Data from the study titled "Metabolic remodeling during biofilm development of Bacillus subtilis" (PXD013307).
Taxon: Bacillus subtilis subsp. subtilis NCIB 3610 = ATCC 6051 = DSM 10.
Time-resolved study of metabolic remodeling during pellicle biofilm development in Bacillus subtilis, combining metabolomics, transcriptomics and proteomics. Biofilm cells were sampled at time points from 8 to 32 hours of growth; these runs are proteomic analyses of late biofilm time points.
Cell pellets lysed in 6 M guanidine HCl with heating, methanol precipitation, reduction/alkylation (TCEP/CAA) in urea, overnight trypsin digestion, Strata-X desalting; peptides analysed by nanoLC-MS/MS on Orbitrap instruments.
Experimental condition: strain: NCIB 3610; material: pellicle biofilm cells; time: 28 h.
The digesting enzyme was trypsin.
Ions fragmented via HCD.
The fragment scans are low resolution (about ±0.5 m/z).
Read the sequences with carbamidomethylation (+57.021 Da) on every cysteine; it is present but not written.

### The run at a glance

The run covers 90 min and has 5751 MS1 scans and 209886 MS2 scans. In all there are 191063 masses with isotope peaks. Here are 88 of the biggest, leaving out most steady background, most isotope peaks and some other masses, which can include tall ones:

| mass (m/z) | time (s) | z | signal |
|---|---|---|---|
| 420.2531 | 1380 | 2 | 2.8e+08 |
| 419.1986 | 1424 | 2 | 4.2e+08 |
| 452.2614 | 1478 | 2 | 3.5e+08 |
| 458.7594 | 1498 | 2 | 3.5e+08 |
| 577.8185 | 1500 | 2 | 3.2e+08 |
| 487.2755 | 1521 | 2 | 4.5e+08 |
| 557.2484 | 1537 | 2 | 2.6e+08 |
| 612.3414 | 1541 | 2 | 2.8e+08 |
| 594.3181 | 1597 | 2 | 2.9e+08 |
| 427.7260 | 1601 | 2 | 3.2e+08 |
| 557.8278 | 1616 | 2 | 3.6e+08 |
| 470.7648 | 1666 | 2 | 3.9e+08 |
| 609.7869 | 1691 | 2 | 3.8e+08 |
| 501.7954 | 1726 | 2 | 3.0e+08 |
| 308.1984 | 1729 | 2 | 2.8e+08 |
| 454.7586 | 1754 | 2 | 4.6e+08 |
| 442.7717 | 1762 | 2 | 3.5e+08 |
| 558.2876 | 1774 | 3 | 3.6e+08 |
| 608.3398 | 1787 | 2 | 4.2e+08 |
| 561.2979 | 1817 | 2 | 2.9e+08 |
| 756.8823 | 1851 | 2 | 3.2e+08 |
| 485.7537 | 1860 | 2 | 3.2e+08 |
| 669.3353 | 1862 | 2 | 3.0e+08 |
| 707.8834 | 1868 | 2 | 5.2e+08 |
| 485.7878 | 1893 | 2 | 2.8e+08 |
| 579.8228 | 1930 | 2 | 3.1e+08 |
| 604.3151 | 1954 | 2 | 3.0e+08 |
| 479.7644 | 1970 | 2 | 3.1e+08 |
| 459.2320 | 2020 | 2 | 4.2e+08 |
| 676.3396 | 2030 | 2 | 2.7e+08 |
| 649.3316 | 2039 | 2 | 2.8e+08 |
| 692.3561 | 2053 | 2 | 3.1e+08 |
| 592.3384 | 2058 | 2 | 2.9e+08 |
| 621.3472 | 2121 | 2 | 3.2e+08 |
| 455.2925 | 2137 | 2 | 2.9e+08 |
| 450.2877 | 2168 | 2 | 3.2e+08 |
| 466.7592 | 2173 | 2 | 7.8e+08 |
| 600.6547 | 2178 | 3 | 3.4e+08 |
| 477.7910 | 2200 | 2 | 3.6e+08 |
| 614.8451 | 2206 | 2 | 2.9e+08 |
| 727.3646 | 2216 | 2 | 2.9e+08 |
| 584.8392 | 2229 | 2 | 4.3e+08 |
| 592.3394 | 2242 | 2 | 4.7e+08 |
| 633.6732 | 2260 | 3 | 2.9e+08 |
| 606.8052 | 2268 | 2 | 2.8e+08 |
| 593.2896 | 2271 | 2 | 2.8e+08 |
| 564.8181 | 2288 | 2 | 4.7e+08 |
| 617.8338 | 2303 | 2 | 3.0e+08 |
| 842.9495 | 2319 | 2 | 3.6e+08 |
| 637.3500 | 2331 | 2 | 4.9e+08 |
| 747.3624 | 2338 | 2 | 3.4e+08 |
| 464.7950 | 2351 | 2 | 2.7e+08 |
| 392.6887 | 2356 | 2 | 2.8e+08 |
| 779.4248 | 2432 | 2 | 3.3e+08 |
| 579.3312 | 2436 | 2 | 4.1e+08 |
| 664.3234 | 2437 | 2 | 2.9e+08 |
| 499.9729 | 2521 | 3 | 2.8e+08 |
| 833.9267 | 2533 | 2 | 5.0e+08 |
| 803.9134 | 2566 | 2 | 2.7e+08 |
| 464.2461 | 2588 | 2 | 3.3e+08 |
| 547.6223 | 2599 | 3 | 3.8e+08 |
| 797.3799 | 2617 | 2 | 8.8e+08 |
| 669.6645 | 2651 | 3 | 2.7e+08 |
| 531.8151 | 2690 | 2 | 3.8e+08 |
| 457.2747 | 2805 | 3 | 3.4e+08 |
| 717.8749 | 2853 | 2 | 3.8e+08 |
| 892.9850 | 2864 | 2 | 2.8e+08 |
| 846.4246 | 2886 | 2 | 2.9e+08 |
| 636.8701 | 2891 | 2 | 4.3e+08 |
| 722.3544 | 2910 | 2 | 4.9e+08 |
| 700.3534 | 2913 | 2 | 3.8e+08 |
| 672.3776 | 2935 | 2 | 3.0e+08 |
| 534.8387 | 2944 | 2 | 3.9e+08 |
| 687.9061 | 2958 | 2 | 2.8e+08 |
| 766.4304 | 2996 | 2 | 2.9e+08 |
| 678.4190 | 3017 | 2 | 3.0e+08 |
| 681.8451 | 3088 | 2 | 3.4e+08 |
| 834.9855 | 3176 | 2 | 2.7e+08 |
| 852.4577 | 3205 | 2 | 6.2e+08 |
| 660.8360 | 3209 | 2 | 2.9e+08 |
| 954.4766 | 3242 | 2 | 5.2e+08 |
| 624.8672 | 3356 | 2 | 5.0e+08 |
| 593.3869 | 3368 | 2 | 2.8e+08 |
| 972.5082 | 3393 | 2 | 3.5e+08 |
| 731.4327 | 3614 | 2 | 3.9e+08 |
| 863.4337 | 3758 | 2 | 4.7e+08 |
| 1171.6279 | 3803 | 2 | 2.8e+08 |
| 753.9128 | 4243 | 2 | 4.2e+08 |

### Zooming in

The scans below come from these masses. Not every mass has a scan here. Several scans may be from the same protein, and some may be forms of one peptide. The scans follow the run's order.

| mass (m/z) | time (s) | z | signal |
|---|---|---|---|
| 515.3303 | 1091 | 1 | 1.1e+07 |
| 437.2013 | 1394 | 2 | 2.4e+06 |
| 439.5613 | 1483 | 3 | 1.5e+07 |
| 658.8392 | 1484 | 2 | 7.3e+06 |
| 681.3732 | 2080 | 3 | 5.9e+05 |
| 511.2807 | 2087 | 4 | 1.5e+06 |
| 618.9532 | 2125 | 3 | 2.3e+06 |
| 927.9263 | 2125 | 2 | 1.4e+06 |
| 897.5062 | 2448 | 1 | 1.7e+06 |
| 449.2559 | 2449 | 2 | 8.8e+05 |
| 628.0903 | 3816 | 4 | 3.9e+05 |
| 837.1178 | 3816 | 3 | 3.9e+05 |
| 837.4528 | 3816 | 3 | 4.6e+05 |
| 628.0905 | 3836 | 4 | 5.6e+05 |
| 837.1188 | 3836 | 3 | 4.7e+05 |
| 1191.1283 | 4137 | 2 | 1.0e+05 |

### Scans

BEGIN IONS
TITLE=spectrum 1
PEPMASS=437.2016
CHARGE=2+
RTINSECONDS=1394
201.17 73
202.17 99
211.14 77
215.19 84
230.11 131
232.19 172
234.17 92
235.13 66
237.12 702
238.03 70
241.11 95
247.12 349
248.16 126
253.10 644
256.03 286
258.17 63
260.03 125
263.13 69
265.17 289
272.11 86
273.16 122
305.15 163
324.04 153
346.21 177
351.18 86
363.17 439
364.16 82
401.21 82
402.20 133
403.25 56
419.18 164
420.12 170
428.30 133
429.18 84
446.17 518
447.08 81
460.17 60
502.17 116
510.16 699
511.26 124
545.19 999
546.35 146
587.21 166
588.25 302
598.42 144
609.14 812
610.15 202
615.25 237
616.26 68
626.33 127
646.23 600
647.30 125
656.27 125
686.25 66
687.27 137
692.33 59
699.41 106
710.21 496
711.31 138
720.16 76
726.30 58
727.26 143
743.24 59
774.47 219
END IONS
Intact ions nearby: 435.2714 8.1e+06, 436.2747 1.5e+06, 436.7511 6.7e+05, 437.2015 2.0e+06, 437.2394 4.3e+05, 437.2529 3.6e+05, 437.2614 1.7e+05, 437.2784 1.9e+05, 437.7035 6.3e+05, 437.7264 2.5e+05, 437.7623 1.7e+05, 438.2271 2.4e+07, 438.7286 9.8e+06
Fragment matches: 232.19 y2 +GR; 363.17 y3 +M; 510.16 y4 +M[Oxidation]; 609.14 y5 +V; 305.15 y5^2; 710.21 y6 +T; 265.17 b2 +YT; 699.41 b6; 692.33 y6-H2O; 247.12 b2-H2O; 237.12 a2; 346.21 b3-H2O or y3-NH3; 428.30 p-H2O^2; 610.15 y5 isotope; 711.31 y6 isotope
Sequence: YTVM[Oxidation]MGR
Estimated probability: 98%
Competing matches: none

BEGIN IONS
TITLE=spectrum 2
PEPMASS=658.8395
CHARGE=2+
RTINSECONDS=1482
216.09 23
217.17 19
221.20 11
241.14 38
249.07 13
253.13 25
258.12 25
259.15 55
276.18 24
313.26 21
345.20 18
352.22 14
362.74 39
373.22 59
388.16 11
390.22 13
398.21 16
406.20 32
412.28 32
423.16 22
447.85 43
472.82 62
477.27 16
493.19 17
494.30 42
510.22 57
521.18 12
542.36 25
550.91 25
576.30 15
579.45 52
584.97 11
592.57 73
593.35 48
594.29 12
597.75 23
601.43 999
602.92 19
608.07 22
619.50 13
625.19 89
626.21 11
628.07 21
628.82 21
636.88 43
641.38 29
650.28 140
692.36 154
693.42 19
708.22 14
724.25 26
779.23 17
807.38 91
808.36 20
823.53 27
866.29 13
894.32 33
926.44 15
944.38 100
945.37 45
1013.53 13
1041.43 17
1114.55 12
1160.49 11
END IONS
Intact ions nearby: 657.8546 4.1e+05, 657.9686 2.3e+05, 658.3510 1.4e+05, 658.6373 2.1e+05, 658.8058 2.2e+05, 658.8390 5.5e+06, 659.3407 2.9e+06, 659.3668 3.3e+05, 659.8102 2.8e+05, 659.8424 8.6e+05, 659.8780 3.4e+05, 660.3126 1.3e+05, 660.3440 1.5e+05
Fragment matches: 276.18 y2 +TR; 423.16 y3 +F; 494.30 y4 +A; 692.36 y6 +VV; 807.38 y7 +D; 944.38 y8 +H; 472.82 y8^2; 550.91 y9^2 +R; 601.43 y10^2 +T; 373.22 b3 +DTR; 510.22 b4 +H; 625.19 b5 +D; 724.25 b6 +V; 823.53 b7 +V; 894.32 b8 +A; 258.12 y2-H2O; 259.15 y2-NH3; 406.20 y3-NH3; 608.07 b5-NH3; 626.21 b5 isotope; 693.42 y6 isotope; 808.36 y7 isotope; 945.37 y8 isotope
Sequence: DTRHDVVAFTR
Estimated probability: 99%
Competing matches: none

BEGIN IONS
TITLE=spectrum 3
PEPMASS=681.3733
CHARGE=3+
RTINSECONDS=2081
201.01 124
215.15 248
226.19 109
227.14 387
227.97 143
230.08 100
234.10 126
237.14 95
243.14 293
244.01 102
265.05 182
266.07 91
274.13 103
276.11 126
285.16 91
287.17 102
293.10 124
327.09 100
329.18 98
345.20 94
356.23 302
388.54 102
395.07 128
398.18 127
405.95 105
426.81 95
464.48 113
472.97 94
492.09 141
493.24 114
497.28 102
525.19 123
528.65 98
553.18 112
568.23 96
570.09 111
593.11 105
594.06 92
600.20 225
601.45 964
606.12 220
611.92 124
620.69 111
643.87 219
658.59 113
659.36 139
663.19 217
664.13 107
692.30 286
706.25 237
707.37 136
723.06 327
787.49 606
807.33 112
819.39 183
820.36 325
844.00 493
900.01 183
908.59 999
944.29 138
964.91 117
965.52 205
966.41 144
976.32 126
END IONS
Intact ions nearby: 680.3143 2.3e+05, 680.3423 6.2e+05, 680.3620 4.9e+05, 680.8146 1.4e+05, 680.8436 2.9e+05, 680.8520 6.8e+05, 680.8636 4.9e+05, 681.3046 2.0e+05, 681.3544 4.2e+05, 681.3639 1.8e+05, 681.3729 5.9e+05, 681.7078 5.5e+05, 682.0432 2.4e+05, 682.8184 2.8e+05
Relative to scan 2, the neutral mass is about 725.43 Da heavier. The peaks in common include scan 2's y2, y6, y7, y8^2 and y10^2.
Fragment matches: 276.11 y2 +TR; 692.30 y6; 807.33 y7 +D; 472.97 y8^2 +H; 601.45 y10^2 +TR; 723.06 y12^2 +KD; 787.49 y13^2 +E; 844.00 y14^2 +I; 908.59 y15^2 +E; 964.91 y16^2 +L; 227.14 b2 +IL; 356.23 b3 +E
Sequence: ILEIEKDTRHDVVAFTR
Estimated probability: 99%
Competing matches: none

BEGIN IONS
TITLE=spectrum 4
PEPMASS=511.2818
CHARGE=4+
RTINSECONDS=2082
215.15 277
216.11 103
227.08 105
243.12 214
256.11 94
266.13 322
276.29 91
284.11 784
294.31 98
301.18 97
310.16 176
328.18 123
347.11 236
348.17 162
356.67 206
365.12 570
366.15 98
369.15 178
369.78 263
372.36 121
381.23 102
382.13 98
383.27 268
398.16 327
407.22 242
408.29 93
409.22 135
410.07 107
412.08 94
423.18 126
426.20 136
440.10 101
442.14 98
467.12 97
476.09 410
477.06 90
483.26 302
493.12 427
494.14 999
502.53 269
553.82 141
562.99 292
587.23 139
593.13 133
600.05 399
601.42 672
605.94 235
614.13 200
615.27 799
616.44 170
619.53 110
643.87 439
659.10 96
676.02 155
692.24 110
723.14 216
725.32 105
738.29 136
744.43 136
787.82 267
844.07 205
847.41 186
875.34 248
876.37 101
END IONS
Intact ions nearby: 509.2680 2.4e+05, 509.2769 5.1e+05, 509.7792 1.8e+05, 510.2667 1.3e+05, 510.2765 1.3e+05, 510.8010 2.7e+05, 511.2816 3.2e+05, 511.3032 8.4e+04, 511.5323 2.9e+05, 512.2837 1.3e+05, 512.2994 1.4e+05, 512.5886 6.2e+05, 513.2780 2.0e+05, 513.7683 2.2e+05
Same neutral mass as scan 3, in a different charge state and at about the same time. Shared peaks include that scan's b2, y2, y6, y10^2, y12^2 and y14^2.
Fragment matches: 276.29 y2 +TR; 423.18 y3 +F; 494.14 y4 +A; 692.24 y6 +VV; 601.42 y10^2; 659.10 y11^2 +D; 723.14 y12^2 +K; 844.07 y14^2 +IE; 643.87 y16^3 +LE; 227.08 b2 +IL; 676.02 b11^2; 725.32 b12^2 +V; 328.18 a3
Sequence: ILEIEKDTRHDVVAFTR
Estimated probability: 99%
Competing matches: none

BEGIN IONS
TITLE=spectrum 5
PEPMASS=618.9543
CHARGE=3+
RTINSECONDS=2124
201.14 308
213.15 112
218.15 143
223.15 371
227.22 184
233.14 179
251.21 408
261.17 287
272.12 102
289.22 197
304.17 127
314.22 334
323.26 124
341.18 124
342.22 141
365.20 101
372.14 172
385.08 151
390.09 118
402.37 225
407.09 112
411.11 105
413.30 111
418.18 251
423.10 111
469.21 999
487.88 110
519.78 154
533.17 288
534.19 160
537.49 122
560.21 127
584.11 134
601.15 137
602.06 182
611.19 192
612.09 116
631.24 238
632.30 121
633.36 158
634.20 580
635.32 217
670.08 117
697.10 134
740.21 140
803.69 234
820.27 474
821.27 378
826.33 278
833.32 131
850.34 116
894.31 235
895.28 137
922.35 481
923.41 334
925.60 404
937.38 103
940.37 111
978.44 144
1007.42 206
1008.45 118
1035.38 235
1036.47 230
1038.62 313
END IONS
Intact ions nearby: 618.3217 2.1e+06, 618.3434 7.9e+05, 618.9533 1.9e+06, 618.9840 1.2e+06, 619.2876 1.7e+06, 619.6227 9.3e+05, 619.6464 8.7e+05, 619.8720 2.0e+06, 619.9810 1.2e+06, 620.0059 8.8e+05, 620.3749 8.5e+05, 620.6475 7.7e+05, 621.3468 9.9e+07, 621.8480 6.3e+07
Fragment matches: 289.22 y2 +NR; 418.18 y3 +E; 533.17 y4 +D; 634.20 y5 +T; 820.27 y6 +W; 407.09 b3 +YSR; 633.36 b5 +PE; 922.35 b8 +MSA; 1035.38 b9 +I; 611.19 b10^2 +W; 272.12 y2-NH3; 390.09 b3-NH3; 833.32 b7-H2O; 223.15 a2; 635.32 y5 isotope; 923.41 b8 isotope
Sequence: YSRPEMSAIWTDENR
Estimated probability: 99%
Competing matches: none

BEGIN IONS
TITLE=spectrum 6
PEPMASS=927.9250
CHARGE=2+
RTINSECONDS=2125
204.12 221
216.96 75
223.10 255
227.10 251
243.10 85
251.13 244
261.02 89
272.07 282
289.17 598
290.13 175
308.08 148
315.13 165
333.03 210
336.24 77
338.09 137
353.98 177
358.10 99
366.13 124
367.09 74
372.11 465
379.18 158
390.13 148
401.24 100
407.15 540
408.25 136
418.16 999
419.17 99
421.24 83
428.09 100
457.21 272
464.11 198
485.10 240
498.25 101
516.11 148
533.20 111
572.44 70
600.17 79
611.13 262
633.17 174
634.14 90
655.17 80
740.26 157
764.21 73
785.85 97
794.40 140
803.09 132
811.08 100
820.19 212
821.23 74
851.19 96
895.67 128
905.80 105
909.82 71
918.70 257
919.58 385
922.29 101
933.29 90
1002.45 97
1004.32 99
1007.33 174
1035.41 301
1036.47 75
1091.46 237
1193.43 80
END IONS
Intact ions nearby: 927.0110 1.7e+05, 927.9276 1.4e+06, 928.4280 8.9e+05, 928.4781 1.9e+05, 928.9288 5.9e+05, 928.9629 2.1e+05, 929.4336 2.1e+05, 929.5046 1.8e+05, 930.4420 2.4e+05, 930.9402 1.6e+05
Same neutral mass as scan 5, at another charge and at about the same time. Shared peaks include that scan's b3, b5, b8, b9, y2, y3, y4 and y6.
Fragment matches: 289.17 y2 +NR; 418.16 y3 +E; 533.20 y4 +D; 820.19 y6 +WT; 933.29 y7 +I; 1004.32 y8 +A; 1091.46 y9 +S; 251.13 b2 +YS; 407.15 b3 +R; 633.17 b5 +PE; 764.21 b6 +M; 851.19 b7 +S; 922.29 b8 +A; 1035.41 b9 +I; 272.07 y2-NH3; 390.13 b3-NH3; 223.10 a2; 379.18 a3; 408.25 b3 isotope; 419.17 y3 isotope; 821.23 y6 isotope; 1036.47 b9 isotope
Sequence: YSRPEMSAIWTDENR
Estimated probability: 99%
Competing matches: none

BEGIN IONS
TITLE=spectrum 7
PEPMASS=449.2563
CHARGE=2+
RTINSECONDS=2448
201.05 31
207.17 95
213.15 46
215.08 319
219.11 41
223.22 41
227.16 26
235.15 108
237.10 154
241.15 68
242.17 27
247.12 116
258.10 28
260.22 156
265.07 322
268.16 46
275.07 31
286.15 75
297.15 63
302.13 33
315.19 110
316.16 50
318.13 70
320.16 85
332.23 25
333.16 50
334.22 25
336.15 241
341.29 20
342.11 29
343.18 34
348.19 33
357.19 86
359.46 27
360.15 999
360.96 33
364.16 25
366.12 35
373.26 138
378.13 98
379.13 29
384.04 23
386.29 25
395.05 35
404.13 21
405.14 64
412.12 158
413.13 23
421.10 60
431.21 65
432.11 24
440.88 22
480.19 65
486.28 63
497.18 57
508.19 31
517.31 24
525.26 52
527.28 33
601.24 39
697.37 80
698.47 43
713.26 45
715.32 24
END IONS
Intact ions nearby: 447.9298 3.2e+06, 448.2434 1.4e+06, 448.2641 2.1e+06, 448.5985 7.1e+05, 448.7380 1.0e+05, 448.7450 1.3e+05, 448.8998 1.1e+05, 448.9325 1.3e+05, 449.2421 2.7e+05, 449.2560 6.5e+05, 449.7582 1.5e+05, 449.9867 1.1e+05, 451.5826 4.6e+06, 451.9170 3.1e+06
Fragment matches: 260.22 y2 +LK; 373.26 y3 +L; 486.28 y4 +I; 715.32 y6 +ND; 297.15 b3 +[Gln->pyro-Glu]-QAN; 412.12 b4 +D; 525.26 b5 +I; 697.37 y6-H2O; 508.19 b5-NH3; 413.13 b4 isotope
Sequence: [Gln->pyro-Glu]-QANDILLK
Estimated probability: 90%
Competing matches: none

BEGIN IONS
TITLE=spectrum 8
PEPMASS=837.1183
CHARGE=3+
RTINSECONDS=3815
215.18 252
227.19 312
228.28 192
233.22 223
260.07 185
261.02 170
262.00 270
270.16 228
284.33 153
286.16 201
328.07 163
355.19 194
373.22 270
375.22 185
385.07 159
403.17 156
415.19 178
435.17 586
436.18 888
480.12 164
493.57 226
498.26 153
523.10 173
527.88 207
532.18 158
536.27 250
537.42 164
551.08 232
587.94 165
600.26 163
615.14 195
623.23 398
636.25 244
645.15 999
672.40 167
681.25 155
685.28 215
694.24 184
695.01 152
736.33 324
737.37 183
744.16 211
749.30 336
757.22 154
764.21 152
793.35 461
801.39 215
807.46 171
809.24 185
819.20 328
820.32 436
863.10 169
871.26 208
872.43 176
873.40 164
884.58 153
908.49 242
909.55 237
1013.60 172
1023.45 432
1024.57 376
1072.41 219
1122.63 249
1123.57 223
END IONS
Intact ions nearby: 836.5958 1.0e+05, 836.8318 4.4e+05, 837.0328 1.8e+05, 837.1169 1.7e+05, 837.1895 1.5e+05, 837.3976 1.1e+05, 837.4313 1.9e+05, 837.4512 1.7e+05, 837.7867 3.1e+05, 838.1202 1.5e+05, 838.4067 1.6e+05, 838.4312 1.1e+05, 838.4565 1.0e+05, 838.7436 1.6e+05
Fragment matches: 260.07 y2 +LK; 373.22 y3 +L; 536.27 y4 +Y; 623.23 y5 +S; 736.33 y6 +L; 807.46 y7 +A; 908.49 y8 +T; 1023.45 y9 +D; 1122.63 y10 +V; 1072.41 b9; 645.15 b11^2 +TD; 694.24 b12^2 +V; 801.39 b14^2 +VD; 355.19 y3-H2O; 685.28 b12-H2O^2; 737.37 y6 isotope; 1123.57 y10 isotope
Sequence: KWVHYGLTSTDVVDTALSYLLK
Estimated probability: 99%
Competing matches: none

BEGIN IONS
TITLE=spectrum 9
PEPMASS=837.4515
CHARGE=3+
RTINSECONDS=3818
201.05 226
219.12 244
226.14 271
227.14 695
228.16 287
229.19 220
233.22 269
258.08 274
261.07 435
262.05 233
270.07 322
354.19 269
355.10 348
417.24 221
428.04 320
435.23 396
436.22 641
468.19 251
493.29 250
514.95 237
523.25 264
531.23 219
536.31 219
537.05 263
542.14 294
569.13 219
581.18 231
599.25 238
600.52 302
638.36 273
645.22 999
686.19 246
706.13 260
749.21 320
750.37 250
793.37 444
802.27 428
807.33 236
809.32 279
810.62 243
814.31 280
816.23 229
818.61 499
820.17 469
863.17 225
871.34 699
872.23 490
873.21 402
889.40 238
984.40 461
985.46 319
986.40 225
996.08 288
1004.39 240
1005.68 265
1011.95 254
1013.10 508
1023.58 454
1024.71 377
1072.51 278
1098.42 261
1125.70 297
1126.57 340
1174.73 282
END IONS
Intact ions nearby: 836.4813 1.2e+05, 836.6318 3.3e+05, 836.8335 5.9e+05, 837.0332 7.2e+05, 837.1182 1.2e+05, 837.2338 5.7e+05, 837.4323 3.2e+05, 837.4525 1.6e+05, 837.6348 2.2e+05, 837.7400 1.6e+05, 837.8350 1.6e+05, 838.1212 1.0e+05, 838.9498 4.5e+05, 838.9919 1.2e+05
Fragment matches: 536.31 y4; 807.33 y7 +ALS; 1023.58 y9 +DT; 1098.42 y20^2; 493.29 b8^2; 1072.51 b9 +S; 537.05 b9^2; 645.22 b11^2 +TD; 1125.70 b20^2; 1024.71 y9 isotope
Sequence: KWVHYGLTSTDVVDTALSYLLK as its M+1 isotope
Estimated probability: 30%
Competing matches: none

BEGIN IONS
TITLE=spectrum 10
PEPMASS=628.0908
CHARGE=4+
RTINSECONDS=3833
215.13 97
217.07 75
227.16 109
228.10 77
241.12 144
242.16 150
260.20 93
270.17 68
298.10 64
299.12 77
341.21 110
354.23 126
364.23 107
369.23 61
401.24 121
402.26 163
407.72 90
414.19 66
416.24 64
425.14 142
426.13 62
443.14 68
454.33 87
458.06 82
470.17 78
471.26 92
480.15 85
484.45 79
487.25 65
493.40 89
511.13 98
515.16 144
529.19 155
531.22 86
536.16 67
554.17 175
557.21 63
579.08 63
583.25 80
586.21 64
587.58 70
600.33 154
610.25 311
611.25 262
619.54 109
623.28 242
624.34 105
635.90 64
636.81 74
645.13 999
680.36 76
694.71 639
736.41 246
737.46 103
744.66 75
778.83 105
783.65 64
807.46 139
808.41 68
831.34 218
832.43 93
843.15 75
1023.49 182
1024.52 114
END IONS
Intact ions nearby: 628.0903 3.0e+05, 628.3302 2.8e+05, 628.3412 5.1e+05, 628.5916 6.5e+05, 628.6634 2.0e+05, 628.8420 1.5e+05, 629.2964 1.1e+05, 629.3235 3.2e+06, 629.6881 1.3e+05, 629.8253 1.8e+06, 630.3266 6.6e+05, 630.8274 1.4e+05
Same neutral mass as scan 8, at another charge and at about the same time. Recurring here: scan 8's b11^2, b12^2, y2, y4, y5, y6, y7 and y9.
Fragment matches: 260.20 y2 +LK; 536.16 y4 +YL; 623.28 y5 +S; 736.41 y6 +L; 807.46 y7 +A; 1023.49 y9 +DT; 414.19 b3 +KWV; 493.40 b8^2; 645.13 b11^2 +STD; 694.71 b12^2 +V; 242.16 y2-H2O; 298.10 b2-NH3; 635.90 b11-H2O^2; 624.34 y5 isotope; 737.46 y6 isotope; 808.41 y7 isotope; 1024.52 y9 isotope
Sequence: KWVHYGLTSTDVVDTALSYLLK
Estimated probability: 99%
Competing matches: none

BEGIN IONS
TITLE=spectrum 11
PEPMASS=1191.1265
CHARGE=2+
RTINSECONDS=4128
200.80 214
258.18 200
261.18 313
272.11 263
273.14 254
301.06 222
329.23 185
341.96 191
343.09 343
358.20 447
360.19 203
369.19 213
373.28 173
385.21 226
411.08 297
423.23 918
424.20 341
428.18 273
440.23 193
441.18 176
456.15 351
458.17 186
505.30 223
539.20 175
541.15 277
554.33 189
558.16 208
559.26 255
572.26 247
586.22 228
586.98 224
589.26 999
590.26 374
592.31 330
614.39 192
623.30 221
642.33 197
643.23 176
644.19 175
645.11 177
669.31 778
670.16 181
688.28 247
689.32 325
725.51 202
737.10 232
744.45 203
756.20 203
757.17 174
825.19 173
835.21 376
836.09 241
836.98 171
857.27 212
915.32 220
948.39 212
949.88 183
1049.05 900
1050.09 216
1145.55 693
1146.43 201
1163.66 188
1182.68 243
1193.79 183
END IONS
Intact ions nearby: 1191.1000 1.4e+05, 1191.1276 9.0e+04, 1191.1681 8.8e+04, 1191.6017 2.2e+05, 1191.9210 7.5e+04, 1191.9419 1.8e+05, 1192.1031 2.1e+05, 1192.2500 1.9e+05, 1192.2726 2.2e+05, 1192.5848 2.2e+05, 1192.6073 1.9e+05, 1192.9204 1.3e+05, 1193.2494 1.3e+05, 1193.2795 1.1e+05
Fragment matches: 373.28 y3 +LLK; 623.30 y5 +SY; 669.31 y12^2; 423.23 b3 +WVH; 586.22 b4 +Y; 756.20 b6 +GL; 857.27 b7 +T; 258.18 a2; 558.16 a4; 424.20 b3 isotope
Sequence: WVHYGLTSTDVVDTALSYLLK
Estimated probability: 90%
Competing matches: none

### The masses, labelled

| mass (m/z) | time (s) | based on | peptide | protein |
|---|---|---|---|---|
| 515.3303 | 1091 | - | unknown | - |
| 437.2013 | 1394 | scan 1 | YTVM[Oxidation]MGR | purB |
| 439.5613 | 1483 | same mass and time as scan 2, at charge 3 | DTRHDVVAFTR | purB |
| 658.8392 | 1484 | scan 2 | DTRHDVVAFTR | purB |
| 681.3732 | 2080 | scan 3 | ILEIEKDTRHDVVAFTR | purB |
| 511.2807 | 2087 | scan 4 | ILEIEKDTRHDVVAFTR | purB |
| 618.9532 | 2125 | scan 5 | YSRPEMSAIWTDENR | purB |
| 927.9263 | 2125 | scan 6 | YSRPEMSAIWTDENR | purB |
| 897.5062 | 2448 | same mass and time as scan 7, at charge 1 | [Gln->pyro-Glu]-QANDILLK | purB |
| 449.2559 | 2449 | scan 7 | [Gln->pyro-Glu]-QANDILLK | purB |
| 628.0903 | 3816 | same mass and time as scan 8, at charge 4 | KWVHYGLTSTDVVDTALSYLLK | purB |
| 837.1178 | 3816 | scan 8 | KWVHYGLTSTDVVDTALSYLLK | purB |
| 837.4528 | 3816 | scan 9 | KWVHYGLTSTDVVDTALSYLLK as its M+1 isotope (only a guess) | purB, if the peptide is right |
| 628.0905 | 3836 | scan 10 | KWVHYGLTSTDVVDTALSYLLK | purB |
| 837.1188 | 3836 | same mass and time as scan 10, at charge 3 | KWVHYGLTSTDVVDTALSYLLK | purB |
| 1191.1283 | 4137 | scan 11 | WVHYGLTSTDVVDTALSYLLK | purB |

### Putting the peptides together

- Scans 1, 2, 3, 4, 5, 6, 7, 8, 10 and 11: 7 peptides of Adenylosuccinate lyase (purB, P12047). These scans cover residues 5-19, 59-75, 86-115 and 133-139 of its 431 residues. Scan 9 may belong here too.